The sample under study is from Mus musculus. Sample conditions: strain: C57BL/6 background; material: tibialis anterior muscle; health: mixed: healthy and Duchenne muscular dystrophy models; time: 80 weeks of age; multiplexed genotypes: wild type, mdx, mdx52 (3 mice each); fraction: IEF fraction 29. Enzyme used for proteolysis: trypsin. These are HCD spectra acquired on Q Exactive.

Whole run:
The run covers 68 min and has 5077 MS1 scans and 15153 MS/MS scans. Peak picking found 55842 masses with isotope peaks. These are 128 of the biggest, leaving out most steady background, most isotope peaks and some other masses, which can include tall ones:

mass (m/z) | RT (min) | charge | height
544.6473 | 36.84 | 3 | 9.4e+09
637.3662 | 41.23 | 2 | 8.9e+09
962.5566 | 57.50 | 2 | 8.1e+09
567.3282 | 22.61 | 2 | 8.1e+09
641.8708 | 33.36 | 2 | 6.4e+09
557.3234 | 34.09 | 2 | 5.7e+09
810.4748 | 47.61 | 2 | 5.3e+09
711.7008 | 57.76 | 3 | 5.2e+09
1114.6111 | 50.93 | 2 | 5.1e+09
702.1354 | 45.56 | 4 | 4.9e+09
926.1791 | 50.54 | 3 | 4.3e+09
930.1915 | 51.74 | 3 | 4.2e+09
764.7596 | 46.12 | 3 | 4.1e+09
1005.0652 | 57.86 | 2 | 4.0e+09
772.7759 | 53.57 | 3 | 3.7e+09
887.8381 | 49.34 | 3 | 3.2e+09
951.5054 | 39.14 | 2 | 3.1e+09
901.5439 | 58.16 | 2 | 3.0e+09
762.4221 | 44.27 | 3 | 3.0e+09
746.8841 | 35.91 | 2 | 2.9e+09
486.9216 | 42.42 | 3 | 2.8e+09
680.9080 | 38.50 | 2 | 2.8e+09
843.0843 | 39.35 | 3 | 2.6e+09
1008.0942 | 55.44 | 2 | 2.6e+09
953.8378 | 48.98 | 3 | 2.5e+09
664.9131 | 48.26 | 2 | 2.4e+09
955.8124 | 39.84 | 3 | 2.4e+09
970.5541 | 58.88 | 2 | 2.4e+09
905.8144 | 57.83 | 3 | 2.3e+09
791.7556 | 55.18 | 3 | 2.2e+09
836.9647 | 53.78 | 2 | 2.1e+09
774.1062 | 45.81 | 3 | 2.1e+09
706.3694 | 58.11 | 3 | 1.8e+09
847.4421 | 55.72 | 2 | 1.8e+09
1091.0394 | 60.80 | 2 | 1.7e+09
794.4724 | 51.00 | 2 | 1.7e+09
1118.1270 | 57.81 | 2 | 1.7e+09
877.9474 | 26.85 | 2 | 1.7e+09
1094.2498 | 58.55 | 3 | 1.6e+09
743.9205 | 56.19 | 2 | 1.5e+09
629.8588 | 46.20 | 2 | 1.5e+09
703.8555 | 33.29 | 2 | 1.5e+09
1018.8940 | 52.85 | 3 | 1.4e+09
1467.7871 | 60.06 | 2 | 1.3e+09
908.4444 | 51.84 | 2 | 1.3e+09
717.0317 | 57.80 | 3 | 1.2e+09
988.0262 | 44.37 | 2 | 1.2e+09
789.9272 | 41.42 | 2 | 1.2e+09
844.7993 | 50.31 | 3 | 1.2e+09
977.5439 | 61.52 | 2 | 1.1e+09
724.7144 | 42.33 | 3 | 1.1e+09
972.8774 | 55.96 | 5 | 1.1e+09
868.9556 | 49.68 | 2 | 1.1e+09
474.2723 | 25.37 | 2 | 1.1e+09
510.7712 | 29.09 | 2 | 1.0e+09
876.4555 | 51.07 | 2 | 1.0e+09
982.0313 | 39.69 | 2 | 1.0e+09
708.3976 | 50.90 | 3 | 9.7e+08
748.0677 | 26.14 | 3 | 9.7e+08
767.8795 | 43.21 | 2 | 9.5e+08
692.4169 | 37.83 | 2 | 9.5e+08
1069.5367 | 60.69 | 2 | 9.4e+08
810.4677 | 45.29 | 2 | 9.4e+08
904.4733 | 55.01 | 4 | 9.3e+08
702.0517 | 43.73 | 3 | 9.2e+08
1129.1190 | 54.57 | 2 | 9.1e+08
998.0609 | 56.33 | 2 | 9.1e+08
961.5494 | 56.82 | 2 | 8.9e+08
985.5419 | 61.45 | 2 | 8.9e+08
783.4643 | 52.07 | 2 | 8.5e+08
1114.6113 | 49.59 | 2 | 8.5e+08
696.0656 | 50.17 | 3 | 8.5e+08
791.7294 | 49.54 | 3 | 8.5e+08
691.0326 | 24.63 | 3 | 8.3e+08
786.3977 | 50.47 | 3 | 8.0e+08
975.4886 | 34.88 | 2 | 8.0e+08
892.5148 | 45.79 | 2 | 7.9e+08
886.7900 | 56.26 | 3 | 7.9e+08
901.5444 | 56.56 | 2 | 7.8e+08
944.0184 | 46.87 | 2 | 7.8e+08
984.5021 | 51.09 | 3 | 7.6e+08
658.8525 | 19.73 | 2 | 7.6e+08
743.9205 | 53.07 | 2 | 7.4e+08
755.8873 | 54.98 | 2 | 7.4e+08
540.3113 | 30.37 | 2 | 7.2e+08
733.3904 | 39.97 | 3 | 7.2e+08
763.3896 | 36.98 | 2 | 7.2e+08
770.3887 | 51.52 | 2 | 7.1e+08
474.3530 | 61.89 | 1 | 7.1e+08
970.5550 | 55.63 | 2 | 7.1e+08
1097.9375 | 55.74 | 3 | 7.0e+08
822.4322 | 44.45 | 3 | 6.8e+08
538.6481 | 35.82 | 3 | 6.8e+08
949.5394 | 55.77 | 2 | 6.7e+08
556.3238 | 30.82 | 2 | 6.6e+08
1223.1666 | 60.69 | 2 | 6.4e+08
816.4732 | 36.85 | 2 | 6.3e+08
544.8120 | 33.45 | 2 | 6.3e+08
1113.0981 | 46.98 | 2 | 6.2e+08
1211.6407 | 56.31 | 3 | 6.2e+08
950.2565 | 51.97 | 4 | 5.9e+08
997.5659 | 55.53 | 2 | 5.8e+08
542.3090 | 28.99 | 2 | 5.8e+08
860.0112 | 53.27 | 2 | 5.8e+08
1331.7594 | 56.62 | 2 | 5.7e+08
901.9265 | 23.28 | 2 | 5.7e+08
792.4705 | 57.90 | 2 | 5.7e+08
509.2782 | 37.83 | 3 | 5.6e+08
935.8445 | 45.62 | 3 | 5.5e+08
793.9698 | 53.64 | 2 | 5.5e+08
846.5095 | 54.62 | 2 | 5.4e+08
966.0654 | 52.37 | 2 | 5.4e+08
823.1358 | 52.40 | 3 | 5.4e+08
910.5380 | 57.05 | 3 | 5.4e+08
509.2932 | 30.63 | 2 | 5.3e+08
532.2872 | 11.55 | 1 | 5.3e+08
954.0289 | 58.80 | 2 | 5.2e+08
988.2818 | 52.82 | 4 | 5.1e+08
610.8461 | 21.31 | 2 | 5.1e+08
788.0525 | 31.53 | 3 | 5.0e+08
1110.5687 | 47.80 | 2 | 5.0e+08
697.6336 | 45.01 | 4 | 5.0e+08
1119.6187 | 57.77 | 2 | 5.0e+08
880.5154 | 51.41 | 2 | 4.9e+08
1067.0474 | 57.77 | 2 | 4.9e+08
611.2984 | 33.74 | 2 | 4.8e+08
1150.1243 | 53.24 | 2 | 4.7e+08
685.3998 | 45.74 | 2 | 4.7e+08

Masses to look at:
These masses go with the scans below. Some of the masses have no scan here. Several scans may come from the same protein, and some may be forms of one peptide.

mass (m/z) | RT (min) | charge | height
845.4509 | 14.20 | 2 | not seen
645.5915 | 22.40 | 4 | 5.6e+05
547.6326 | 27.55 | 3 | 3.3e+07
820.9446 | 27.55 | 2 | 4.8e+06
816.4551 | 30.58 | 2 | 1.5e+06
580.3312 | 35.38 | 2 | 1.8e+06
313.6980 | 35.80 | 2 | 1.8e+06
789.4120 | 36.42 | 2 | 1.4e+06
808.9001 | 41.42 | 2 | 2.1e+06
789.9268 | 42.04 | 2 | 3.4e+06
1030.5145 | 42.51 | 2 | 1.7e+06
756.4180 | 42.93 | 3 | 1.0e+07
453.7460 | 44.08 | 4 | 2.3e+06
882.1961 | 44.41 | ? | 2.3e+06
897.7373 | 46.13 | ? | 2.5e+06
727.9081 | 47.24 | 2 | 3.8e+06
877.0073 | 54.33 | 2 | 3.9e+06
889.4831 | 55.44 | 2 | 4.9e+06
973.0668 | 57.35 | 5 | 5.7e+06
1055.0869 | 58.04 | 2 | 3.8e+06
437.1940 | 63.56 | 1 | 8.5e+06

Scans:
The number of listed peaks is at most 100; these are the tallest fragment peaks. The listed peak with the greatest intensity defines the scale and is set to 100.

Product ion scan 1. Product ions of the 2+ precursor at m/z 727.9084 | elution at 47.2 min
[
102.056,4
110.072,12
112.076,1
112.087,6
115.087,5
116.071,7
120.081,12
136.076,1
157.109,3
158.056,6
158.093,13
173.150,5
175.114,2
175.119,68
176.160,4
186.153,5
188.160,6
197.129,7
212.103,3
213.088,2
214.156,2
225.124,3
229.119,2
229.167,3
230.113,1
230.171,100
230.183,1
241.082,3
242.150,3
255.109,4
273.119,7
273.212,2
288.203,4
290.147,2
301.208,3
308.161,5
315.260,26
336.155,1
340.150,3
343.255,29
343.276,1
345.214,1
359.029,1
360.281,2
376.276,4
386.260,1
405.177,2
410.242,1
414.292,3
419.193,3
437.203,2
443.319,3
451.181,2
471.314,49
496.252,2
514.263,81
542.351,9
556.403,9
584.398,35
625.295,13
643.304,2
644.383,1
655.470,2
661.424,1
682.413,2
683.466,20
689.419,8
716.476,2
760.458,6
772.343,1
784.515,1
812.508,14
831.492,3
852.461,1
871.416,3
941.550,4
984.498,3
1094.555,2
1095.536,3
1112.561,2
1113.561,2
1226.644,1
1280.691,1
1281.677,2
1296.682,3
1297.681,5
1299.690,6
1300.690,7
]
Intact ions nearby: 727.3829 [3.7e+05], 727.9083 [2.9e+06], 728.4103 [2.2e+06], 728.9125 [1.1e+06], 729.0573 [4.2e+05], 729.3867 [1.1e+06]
Explained peaks: y1 at 175.119; y2 at 290.147; y4 at 514.263; y5 at 643.304; y6 at 772.343; y7 at 871.416; y8 at 984.498; y9 at 1112.561; b1 at 343.255; b2 at 471.314; b3 at 584.398; b4 at 683.466; b5 at 812.508; b6 at 941.550; b9 at 1280.691; y1-H2O at 157.109; y1-NH3 at 158.093; y2-NH3 at 273.119; y4-H2O at 496.252; y5-H2O at 625.295; y9-H2O at 1094.555; y9-NH3 at 1095.536; a1 at 315.260; a2 at 443.319; a3 at 556.403; a4 at 655.470; a5 at 784.515; int. E(-h2o)L-CO at 197.129; int. EE(-h2o)-CO at 213.088; int. QL-CO at 214.156; int. E(-h2o)L at 225.124; int. VE at 229.119; int. EE(-h2o) at 241.082; int. QL at 242.150; int. E(-h2o)LD at 340.150; E immonium at 102.056; R-NH3 immonium at 112.087; tag ion at 230.171; y9 M+1 at 1113.561
Interpretation: (tmt)-IQLVEEE(-h2o)LDR
Probability: 0.55
Competing matches: (tmt)-IQLVEEELD(-h2o)R, probability 0.30
Protein: Tropomyosin alpha-1 chain (Tpm1, P58771) (or a close relative)

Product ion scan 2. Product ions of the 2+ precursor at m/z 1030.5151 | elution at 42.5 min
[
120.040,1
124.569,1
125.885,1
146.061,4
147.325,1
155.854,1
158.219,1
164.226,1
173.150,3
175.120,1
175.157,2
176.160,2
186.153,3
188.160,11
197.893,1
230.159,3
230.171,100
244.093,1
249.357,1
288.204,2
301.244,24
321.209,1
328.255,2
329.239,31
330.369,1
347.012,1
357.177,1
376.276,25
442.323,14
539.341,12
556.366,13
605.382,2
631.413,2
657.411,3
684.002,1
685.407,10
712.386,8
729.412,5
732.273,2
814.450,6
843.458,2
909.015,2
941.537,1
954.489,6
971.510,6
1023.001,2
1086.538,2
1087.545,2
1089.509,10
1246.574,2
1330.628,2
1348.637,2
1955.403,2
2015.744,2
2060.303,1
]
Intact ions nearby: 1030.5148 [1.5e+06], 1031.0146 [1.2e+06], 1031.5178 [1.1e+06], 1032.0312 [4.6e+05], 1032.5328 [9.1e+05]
Explained peaks: y1 at 376.276; y2 at 539.341; y3 at 729.412; y4 at 843.458; y5 at 971.510; y6 at 1086.538; y7 at 1246.574; b1 at 329.239; b2 at 442.323; b3 at 556.366; b4 at 685.407; b5 at 814.450; b7 at 1089.509; y3-NH3 at 712.386; y5-NH3 at 954.489; a1 at 301.244; a4 at 657.411; int. NE at 244.093; int. LNE at 357.177; tag ion at 230.171; y6 M+1 at 1087.545
Interpretation: (tmt)-VLNEEC(cam)DQNW(kyn)YK(tmt)
Probability: 0.90
Protein: Growth factor receptor-bound protein 2 (Grb2, Q60631)

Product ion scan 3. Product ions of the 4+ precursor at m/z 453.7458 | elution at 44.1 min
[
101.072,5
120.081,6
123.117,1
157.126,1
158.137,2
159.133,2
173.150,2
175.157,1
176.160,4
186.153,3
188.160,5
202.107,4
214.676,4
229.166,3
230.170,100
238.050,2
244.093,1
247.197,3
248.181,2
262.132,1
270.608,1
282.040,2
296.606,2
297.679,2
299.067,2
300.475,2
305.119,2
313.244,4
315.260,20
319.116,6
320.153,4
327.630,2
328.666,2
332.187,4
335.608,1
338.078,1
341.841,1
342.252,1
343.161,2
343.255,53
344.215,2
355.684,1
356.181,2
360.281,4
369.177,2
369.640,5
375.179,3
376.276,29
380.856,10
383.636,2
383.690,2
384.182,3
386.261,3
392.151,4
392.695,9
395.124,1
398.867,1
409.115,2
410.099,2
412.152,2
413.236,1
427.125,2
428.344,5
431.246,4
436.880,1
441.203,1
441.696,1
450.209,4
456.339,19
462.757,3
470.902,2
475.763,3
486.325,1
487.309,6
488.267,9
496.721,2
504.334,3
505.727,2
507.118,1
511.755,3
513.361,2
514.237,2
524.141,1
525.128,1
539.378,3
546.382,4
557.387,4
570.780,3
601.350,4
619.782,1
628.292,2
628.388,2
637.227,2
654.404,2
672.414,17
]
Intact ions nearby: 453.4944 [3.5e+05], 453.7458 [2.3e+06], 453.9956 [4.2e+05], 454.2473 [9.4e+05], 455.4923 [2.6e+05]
Explained peaks: -
Interpretation: not identified

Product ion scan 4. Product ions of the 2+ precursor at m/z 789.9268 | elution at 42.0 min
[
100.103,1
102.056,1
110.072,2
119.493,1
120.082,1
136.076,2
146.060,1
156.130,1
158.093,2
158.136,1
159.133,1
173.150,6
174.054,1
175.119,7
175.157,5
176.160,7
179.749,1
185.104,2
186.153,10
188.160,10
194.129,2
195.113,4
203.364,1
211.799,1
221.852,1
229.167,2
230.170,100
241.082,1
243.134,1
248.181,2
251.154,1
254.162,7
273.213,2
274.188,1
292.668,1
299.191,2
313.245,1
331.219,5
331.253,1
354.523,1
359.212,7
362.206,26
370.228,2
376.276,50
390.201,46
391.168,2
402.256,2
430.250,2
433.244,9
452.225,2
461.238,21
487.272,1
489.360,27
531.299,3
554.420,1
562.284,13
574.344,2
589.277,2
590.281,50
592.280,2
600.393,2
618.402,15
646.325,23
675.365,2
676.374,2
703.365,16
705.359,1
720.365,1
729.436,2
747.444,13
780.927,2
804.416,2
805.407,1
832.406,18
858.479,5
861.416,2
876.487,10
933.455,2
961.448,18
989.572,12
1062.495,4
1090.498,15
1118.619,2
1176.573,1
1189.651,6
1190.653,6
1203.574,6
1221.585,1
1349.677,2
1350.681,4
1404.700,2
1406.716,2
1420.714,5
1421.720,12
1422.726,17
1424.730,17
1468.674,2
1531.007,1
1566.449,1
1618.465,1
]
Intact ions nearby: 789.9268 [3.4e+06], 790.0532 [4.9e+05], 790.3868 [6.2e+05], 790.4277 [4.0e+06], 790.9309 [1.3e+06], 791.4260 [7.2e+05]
Explained peaks: y1 at 376.276; y2 at 489.360; y3 at 618.402; y4 at 747.444; y5 at 876.487; y6 at 989.572; y7 at 1118.619; y8 at 1189.651; b1 at 390.201; b2 at 461.238; b3 at 590.281; b4 at 703.365; b5 at 832.406; b6 at 961.448; b7 at 1090.498; b8 at 1203.574; y3-H2O at 600.393; y4-H2O at 729.436; y5-H2O at 858.479; a1 at 362.206; a2 at 433.244; a3 at 562.284; a5 at 804.416; a6 at 933.455; a7 at 1062.495; prec-H2O^2 at 780.927; int. EL at 243.134; E immonium at 102.056; tag ion at 230.170; y8 M+1 at 1190.653
Interpretation: (tmt)-C(cam)AELEEELK(tmt)
Probability: 0.99
Protein: Tropomyosin alpha-1 chain (Tpm1, P58771)

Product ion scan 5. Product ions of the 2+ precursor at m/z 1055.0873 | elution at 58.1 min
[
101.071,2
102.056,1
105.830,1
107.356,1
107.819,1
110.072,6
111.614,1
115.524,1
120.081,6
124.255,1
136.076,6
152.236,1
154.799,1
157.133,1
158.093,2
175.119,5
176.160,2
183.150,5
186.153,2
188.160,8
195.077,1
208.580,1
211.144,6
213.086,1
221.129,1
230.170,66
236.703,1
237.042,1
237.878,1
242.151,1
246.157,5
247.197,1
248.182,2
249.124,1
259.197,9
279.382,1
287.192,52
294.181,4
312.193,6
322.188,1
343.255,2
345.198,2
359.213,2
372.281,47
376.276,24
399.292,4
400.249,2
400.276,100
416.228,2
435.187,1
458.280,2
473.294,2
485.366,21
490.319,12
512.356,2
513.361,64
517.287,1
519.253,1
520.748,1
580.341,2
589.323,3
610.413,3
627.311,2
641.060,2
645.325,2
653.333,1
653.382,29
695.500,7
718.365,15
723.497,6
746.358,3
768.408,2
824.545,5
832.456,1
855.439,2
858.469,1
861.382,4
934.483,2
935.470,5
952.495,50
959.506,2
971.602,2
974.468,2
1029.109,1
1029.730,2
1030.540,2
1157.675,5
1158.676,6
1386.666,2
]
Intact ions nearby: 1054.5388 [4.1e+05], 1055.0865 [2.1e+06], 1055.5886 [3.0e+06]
Explained peaks: y1 at 376.276; y2 at 490.319; y3 at 653.382; y4 at 768.408; y5 at 855.439; y6 at 952.495; y10 at 1386.666; b1 at 287.192; b2 at 400.276; b3 at 513.361; b4 at 610.413; b5 at 723.497; b6 at 824.545; b9 at 1157.675; y2-NH3 at 473.294; y6-H2O at 934.483; y6-NH3 at 935.470; a1 at 259.197; a2 at 372.281; a3 at 485.366; a5 at 695.500; int. LP-CO at 183.150; int. LP at 211.144; int. DP at 213.086; int. TF-CO at 221.129; int. TF at 249.124; int. PLT-H2O at 294.181; int. PLT at 312.193; int. TFAD at 435.187; int. PLTFAD at 645.325; F immonium at 120.081; Y immonium at 136.076; tag ion at 230.170; b9 M+1 at 1158.676
Interpretation: (tmt)-GLLPLTFADPSDYNK(tmt)
Probability: 0.99
Protein: Aconitate hydratase, mitochondrial (Aco2, Q99KI0)

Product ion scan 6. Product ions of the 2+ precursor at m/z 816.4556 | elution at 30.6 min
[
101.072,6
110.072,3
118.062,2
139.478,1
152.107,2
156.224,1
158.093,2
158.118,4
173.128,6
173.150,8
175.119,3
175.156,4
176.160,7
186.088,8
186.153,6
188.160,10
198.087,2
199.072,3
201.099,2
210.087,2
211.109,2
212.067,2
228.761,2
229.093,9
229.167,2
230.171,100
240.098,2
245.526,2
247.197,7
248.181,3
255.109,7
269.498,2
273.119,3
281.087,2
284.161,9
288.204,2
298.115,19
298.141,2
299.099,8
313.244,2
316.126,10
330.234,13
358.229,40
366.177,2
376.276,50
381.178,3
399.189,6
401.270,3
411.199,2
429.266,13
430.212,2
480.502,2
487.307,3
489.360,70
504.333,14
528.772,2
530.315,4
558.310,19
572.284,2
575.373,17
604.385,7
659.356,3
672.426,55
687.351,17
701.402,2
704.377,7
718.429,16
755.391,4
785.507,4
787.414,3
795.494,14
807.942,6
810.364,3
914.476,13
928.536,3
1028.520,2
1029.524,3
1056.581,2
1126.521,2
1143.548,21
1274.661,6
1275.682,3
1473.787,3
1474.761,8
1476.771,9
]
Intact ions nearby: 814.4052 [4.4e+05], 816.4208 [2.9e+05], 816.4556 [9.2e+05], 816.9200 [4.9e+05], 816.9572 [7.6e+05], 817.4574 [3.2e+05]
Explained peaks: y1 at 376.276; y2 at 489.360; y3 at 604.385; y4 at 718.429; b1 at 358.229; b2 at 429.266; b3 at 558.310; b4 at 687.351; b6 at 914.476; b7 at 1028.520; b8 at 1143.548; y4-NH3 at 701.402; y6-NH3 at 928.536; y7-H2O at 1056.581; b8-NH3 at 1126.521; a1 at 330.234; a2 at 401.270; a3 at 530.315; a4 at 659.356; prec-NH3^2 at 807.942; Q immonium at 101.072; tag ion at 230.171
Interpretation: (tmt)-QAEEQVNDLK(tmt)
Probability: 0.99
Protein: Nucleoprotein TPR (Tpr, F6ZDS4)

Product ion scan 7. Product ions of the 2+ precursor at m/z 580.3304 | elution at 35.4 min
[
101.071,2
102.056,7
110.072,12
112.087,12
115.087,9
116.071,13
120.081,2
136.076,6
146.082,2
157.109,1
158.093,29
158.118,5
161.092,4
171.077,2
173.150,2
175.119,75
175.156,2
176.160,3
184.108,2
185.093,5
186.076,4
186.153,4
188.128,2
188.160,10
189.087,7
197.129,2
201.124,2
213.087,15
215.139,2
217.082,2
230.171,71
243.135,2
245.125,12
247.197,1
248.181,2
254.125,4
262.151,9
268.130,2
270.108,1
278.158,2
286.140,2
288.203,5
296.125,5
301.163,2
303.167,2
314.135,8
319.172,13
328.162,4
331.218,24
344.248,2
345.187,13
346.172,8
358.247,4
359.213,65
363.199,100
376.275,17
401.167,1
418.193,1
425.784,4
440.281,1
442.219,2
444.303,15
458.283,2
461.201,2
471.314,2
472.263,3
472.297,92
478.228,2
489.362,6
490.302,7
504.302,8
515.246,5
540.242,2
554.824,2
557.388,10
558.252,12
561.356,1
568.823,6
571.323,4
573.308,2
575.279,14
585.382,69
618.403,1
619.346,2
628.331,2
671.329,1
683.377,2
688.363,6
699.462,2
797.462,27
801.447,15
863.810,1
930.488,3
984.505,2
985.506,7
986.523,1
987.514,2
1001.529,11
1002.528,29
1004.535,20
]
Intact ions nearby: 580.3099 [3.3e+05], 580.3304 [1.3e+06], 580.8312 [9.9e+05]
Explained peaks: y1 at 175.119; y2 at 262.151; y3 at 363.199; y4 at 478.228; y5 at 575.279; y6 at 688.363; y7 at 801.447; b1 at 359.213; b2 at 472.297; b3 at 585.382; b5 at 797.462; y1-H2O at 157.109; y1-NH3 at 158.093; y2-NH3 at 245.125; y3-H2O at 345.187; y3-NH3 at 346.172; y4-NH3 at 461.201; y5-NH3 at 558.252; a1 at 331.218; a2 at 444.303; a3 at 557.388; prec-H2O^2 at 571.323; int. TS-CO at 161.092; int. TS-H2O at 171.077; int. PD-CO at 185.093; int. TS at 189.087; int. PD at 213.087; int. DT at 217.082; int. PDT-H2O at 296.125; int. PDT at 314.135; int. PDTS at 401.167; E immonium at 102.056; R-NH3 immonium at 112.087; tag ion at 230.171
Interpretation: (tmt)-ELLPDTSR
Probability: 0.99
Protein: Nuclear cap-binding protein subunit 3 (Ncbp3, Q8BZR9)

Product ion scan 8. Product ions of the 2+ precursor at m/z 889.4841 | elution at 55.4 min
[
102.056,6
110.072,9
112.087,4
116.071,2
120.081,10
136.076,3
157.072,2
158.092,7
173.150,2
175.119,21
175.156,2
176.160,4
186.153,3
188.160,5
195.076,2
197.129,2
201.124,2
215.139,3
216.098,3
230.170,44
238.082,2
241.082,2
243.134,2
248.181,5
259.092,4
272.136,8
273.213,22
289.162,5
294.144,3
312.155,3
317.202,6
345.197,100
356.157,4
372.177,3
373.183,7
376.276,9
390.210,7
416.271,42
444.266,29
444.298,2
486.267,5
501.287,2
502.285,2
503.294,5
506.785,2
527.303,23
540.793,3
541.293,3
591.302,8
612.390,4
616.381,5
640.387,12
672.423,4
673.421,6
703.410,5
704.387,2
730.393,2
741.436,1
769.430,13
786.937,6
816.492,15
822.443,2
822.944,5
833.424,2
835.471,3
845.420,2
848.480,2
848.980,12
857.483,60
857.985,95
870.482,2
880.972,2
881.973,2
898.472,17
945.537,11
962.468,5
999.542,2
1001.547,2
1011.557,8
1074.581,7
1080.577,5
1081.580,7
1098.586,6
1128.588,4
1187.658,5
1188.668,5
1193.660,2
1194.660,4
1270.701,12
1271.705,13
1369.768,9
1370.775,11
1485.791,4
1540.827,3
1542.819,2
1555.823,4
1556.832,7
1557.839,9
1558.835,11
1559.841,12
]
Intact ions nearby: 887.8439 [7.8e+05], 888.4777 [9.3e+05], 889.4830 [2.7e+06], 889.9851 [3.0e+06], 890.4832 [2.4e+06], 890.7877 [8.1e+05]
Explained peaks: y1 at 175.119; y2 at 289.162; y3 at 390.210; y4 at 503.294; y5 at 616.381; y6 at 703.410; y7 at 816.492; y8 at 945.537; y9 at 1074.581; y10 at 1187.658; b1 at 345.197; b2 at 444.266; b3 at 591.302; b4 at 704.387; b5 at 833.424; b6 at 962.468; y1-NH3 at 158.092; y2-NH3 at 272.136; y3-NH3 at 373.183; y4-NH3 at 486.267; y11-CH4SO at 1270.701; y12-CH4SO at 1369.768; b3-CH4SO at 527.303; b4-CH4SO at 640.387; b5-CH4SO at 769.430; b6-CH4SO at 898.472; b7-CH4SO at 1011.557; b8-CH4SO at 1098.586; a1 at 317.202; a2 at 416.271; prec-CH4SO^2 at 857.483; prec-NH3^2 at 880.972; int. LEE at 372.177; E immonium at 102.056; R-NH3 immonium at 112.087; tag ion at 230.170; prec-CH4SO^2 M+1 at 857.985; y10 M+1 at 1188.668; y11-CH4SO M+1 at 1271.705; y12-CH4SO M+1 at 1370.775
Interpretation: (tmt)-DVM(ox)LEELSLLTNR
Probability: 0.99
Protein: Myozenin-1 (Myoz1, Q9JK37)

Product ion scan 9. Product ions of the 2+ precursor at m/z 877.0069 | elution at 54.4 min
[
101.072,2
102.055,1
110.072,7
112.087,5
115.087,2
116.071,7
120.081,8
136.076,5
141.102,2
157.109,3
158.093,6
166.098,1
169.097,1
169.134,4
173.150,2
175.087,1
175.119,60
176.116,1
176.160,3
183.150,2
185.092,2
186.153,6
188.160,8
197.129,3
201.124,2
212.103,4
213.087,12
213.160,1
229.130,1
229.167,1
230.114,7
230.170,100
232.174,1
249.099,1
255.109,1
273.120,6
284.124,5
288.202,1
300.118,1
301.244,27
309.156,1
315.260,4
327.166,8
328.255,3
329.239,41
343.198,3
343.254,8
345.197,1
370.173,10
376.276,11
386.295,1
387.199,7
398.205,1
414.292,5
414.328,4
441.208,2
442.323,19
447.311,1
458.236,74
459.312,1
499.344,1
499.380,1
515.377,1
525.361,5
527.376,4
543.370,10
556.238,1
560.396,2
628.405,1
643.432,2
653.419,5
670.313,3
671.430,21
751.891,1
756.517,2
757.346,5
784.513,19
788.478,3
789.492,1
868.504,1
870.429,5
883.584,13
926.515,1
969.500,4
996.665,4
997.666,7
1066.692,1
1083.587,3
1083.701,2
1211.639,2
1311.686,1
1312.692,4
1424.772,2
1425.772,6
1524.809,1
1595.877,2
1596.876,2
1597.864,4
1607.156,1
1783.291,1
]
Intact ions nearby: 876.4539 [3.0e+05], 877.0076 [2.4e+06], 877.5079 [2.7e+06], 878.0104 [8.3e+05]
Explained peaks: y1 at 175.119; y3 at 387.199; y4 at 458.236; y6 at 670.313; y7 at 757.346; y8 at 870.429; y9 at 969.500; y12 at 1311.686; y13 at 1424.772; b1 at 329.239; b2 at 442.323; b3 at 543.370; b4 at 671.430; b5 at 784.513; b6 at 883.584; b7 at 996.665; b8 at 1083.701; y1-H2O at 157.109; y1-NH3 at 158.093; y2-NH3 at 273.120; y3-NH3 at 370.173; y4-NH3 at 441.208; y5-NH3 at 556.238; b3-H2O at 525.361; b4-H2O at 653.419; a1 at 301.244; a2 at 414.328; a3 at 515.377; a4 at 643.432; a5 at 756.517; int. AP-CO at 141.102; int. AP at 169.097; int. SP at 185.092; int. LS at 201.124; int. TQ-H2O at 212.103; int. PD at 213.087; int. LV at 213.160; int. TQ at 230.114; int. PDA at 284.124; int. SPD at 300.118; int. LTQ at 343.198; Q immonium at 101.072; R-NH3 immonium at 112.087; tag ion at 230.170
Interpretation: (tmt)-VLTQLVLSPDAPDR
Probability: 0.99
Protein: RNA polymerase II subunit A C-terminal domain phosphatase (Ctdp1, Q7TSG2)

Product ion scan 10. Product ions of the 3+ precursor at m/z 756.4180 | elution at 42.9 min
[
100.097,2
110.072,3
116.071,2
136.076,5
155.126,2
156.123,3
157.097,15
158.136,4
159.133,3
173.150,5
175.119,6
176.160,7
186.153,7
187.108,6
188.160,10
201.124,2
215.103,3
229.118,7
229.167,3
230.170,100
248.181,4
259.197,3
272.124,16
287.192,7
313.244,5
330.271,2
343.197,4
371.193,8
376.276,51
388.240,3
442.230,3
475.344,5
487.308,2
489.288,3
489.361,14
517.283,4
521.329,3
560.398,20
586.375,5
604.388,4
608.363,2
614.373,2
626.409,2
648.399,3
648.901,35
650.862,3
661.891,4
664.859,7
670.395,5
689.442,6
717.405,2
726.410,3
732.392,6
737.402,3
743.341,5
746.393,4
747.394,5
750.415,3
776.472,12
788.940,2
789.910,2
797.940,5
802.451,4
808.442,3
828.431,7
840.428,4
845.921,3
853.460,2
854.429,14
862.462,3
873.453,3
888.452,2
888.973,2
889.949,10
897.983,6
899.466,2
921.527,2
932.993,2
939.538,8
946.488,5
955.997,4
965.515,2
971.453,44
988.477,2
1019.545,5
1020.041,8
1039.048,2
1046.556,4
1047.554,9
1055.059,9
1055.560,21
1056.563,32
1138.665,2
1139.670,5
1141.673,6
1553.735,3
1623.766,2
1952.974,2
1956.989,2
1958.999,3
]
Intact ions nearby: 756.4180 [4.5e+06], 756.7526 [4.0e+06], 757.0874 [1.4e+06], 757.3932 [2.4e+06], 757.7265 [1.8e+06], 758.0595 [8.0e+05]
Explained peaks: y1 at 376.276; y2 at 489.361; y3 at 560.398; y4 at 689.442; y5 at 776.472; y6 at 939.538; y7^2 at 648.901; b1 at 287.192; b2 at 388.240; b3 at 517.283; b5 at 743.341; b7 at 971.453; b8^2 at 664.859; b9^2 at 746.393; b10^2 at 789.910; b11^2 at 854.429; b12^2 at 889.949; b13^2 at 946.488; y6-H2O at 921.527; b11-NH3^2 at 845.921; a1 at 259.197; a3 at 489.288; prec-H2O^3 at 750.415; int. LDK(tmt) at 586.375; int. K(tmt)YS at 608.363; int. K(tmt)YSE at 737.402; Y immonium at 136.076; tag ion at 230.170
Interpretation: (tmt)-GTED(-h2o)ELDK(tmt)YSEALK(tmt)
Probability: 0.70
Competing matches: (tmt)-GTEDE(-h2o)LDK(tmt)YSEALK(tmt), probability 0.10; (tmt)-GTEDELD(-h2o)K(tmt)YSEALK(tmt), probability 0.05
Protein: Tropomyosin alpha-1 chain (Tpm1, P58771) (or a close relative)

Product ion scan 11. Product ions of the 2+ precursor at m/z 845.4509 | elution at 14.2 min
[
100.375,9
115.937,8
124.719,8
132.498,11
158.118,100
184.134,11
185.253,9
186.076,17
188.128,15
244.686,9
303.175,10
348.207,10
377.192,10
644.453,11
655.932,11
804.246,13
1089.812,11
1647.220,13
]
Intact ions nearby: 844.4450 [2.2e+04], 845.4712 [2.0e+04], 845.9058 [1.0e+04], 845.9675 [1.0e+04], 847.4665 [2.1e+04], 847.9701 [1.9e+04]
Explained peaks: -
Interpretation: no reliable match

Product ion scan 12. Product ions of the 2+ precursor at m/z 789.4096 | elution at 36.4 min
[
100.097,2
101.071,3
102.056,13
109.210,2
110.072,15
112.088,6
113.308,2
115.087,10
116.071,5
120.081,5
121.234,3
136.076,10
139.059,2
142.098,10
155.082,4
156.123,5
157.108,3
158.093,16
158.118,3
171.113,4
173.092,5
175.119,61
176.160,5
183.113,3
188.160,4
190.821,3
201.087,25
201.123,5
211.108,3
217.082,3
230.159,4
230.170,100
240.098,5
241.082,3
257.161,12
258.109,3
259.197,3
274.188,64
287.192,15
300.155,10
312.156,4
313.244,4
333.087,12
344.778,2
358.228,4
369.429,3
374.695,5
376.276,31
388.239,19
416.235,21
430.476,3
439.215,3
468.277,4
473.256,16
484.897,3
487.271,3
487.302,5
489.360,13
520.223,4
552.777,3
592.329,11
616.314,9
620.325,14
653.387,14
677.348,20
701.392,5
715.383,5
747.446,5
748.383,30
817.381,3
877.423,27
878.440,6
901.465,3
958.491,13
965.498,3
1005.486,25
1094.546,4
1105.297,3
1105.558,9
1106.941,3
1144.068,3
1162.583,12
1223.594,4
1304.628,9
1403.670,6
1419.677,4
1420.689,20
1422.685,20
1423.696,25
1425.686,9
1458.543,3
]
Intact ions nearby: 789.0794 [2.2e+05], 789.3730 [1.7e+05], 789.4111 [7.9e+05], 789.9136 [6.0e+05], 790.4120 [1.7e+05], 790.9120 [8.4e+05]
Explained peaks: y1 at 175.119; y2 at 274.188; y6 at 701.392; y8 at 901.465; y9 at 958.491; y10 at 1105.558; y11 at 1162.583; b1 at 287.192; b2 at 416.235; b3 at 473.256; b4 at 620.325; b5 at 677.348; b6 at 748.383; b7 at 877.423; b8 at 1005.486; b11 at 1304.628; y1-H2O at 157.108; y1-NH3 at 158.093; y2-NH3 at 257.161; a1 at 259.197; a2 at 388.239; a4 at 592.329; int. VA at 171.113; int. AE-CO at 173.092; int. AE at 201.087; int. EQ-H2O at 240.098; int. EQ at 258.109; int. VAE at 300.155; Q immonium at 101.071; E immonium at 102.056; R-NH3 immonium at 112.088; F immonium at 120.081; tag ion at 230.170
Interpretation: (tmt)-GEGFGAEQVAEVR
Probability: 0.99
Protein: Nesprin-2 (Syne2, Q6ZWQ0)

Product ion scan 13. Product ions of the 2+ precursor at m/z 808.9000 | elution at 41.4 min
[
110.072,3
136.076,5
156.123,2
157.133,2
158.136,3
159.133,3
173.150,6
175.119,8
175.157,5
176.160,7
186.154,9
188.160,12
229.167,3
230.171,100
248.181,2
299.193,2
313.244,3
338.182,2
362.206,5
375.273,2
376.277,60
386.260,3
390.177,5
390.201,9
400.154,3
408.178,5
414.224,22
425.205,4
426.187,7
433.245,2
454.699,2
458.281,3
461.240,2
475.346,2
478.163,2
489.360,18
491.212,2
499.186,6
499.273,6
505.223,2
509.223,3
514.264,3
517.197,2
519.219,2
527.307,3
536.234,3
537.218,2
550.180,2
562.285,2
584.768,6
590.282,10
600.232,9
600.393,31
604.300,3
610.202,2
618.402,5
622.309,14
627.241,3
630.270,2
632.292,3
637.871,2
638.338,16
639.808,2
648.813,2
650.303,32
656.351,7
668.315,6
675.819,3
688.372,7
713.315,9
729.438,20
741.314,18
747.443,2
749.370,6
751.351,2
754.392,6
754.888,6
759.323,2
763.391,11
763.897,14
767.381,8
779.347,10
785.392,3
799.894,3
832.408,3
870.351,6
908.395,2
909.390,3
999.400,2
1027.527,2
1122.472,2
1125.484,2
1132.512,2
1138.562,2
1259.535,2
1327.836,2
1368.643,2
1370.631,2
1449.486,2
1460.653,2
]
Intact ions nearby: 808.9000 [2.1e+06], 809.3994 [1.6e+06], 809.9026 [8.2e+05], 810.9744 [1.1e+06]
Explained peaks: -
Interpretation: no peptide assigned

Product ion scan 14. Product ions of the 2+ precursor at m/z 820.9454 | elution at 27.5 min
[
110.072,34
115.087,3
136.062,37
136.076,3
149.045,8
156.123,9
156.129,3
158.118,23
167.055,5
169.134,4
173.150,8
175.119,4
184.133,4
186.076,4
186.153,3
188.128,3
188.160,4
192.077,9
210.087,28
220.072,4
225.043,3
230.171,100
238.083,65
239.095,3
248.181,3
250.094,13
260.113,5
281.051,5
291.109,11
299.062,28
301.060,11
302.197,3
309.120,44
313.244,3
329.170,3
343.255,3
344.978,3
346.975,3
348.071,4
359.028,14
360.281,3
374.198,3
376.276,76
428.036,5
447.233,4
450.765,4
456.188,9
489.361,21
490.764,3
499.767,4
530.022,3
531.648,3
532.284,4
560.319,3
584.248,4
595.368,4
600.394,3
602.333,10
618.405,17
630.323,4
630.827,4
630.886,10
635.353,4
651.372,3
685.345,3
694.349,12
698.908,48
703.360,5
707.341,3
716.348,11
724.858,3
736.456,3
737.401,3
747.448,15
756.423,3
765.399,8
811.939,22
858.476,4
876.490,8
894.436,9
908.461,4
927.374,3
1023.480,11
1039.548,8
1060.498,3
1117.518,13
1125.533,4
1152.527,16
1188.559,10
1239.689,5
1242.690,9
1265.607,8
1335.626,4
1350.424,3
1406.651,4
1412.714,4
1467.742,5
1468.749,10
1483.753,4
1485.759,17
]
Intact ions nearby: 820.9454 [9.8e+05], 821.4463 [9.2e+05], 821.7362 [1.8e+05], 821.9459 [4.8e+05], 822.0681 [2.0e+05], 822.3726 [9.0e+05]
Explained peaks: y1 at 376.276; y2 at 489.361; y3 at 618.405; y4 at 747.448; y5 at 876.490; y6 at 1039.548; y7^2 at 698.908; y8^2 at 756.423; b3 at 602.333; b4 at 765.399; b5 at 894.436; b6 at 1023.480; b7 at 1152.527; b8 at 1265.607; y3-H2O at 600.394; y5-H2O at 858.476; b4-H2O^2 at 374.198; a4 at 737.401; prec-H2O^2 at 811.939; Y immonium at 136.076; tag ion at 230.171
Interpretation: EDK(tmt)YEEEIK(tmt)
Probability: 0.99
Protein: Tropomyosin alpha-1 chain (Tpm1, P58771) (or a close relative)

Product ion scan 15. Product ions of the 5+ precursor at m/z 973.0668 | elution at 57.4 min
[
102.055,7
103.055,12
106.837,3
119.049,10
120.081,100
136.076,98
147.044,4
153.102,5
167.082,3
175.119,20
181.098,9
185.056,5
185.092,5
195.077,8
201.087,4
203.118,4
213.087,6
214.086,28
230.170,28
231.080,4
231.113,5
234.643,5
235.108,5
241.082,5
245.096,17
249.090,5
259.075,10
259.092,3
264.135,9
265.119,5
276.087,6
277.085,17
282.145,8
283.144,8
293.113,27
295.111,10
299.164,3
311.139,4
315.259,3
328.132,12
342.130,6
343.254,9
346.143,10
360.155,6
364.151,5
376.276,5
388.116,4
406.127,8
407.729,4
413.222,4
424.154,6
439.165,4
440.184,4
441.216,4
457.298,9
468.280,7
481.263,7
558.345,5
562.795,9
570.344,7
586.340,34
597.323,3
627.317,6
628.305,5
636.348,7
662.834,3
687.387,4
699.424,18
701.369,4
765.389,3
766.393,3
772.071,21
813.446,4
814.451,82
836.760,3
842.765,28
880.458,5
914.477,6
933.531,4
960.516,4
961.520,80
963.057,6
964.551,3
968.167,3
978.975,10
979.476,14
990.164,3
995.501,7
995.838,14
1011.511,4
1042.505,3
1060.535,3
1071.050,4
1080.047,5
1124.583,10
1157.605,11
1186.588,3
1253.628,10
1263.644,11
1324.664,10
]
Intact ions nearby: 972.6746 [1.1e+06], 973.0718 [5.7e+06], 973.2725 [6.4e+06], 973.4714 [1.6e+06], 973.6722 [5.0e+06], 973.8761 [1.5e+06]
Explained peaks: -
Interpretation: unidentified

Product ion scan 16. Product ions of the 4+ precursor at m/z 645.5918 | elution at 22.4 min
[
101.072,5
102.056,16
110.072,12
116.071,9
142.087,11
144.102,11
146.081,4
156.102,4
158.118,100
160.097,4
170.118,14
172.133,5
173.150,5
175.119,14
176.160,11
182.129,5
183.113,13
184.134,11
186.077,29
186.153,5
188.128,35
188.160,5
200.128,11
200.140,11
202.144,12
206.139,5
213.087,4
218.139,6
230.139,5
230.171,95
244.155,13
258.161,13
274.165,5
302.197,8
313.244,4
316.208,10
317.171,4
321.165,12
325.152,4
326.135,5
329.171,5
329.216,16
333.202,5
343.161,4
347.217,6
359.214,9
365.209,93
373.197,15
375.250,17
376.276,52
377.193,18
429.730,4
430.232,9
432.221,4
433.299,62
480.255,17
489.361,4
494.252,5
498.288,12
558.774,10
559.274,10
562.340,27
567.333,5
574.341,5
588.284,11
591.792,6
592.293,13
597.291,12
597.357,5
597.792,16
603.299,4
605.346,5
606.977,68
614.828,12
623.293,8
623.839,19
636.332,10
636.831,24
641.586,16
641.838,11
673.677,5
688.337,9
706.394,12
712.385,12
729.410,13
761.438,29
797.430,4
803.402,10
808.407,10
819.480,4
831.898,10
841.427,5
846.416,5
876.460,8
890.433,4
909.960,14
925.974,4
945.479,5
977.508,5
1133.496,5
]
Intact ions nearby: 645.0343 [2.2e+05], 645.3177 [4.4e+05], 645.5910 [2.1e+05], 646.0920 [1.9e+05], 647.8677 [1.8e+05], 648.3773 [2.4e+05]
Explained peaks: y1 at 376.276; y2 at 433.299; y3 at 562.340; y5 at 761.438; y6 at 876.460; y7 at 977.508; y12^2 at 925.974; b1 at 359.214; b2^2 at 258.161; b4 at 729.410; b4^2 at 365.209; b5^2 at 429.730; b6^2 at 494.252; b7^2 at 558.774; b8^2 at 623.293; b11^2 at 909.960; b11^3 at 606.977; b12^2 at 945.479; y7-H2O^2 at 480.255; b2-NH3 at 498.288; b3-NH3 at 597.357; b4-NH3 at 712.385; b5-NH3 at 841.427; int. K(tmt)TD at 574.341; Q immonium at 101.072; E immonium at 102.056; tag ion at 230.171; b7^2 M+1 at 559.274
Interpretation: (tmt)-ERVDEEEEK(tmt)TDAQEGK(tmt)
Probability: 0.99
Protein: R3H and coiled-coil domain-containing protein 1 (R3hcc1, Q8BSI6)

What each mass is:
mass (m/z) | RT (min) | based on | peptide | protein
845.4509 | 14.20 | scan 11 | unlabelled | -
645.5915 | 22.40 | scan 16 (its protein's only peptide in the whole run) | (tmt)-ERVDEEEEK(tmt)TDAQEGK(tmt) | R3hcc1 (rests on one peptide)
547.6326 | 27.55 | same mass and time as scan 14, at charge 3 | EDK(tmt)YEEEIK(tmt) | Tpm1 (or a close relative)
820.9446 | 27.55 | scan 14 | EDK(tmt)YEEEIK(tmt) | Tpm1 (or a close relative)
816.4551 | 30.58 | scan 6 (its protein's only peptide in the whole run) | (tmt)-QAEEQVNDLK(tmt) | Tpr (rests on one peptide)
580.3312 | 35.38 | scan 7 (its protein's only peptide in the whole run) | (tmt)-ELLPDTSR | Ncbp3 (rests on one peptide)
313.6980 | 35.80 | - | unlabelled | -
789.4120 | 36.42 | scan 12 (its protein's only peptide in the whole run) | (tmt)-GEGFGAEQVAEVR | Syne2 (rests on one peptide)
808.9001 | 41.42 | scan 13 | unlabelled | -
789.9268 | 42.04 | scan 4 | (tmt)-C(cam)AELEEELK(tmt) | Tpm1
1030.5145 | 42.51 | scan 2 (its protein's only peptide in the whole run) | (tmt)-VLNEEC(cam)DQNW(kyn)YK(tmt) | Grb2 (rests on one peptide)
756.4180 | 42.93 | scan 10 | (tmt)-GTED(-h2o)ELDK(tmt)YSEALK(tmt) (site uncertain) | Tpm1 (or a close relative)
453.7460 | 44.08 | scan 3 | unlabelled | -
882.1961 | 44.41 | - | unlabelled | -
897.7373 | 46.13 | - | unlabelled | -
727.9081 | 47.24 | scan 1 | (tmt)-IQLVEEE(-h2o)LDR (site uncertain) | Tpm1 (or a close relative)
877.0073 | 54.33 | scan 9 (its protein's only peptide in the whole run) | (tmt)-VLTQLVLSPDAPDR | Ctdp1 (rests on one peptide)
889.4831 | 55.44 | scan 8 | (tmt)-DVM(ox)LEELSLLTNR | Myoz1
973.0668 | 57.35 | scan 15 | unlabelled | -
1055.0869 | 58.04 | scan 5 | (tmt)-GLLPLTFADPSDYNK(tmt) | Aco2
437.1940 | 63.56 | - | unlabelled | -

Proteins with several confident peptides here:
- Scans 1, 4, 10 and 14: 4 peptides of Tropomyosin alpha-1 chain (Tpm1, P58771). These scans cover residues 52-65, 92-101, 190-198 and 218-226 of its 284 residues. 3 of the peptides could also come from a close relative.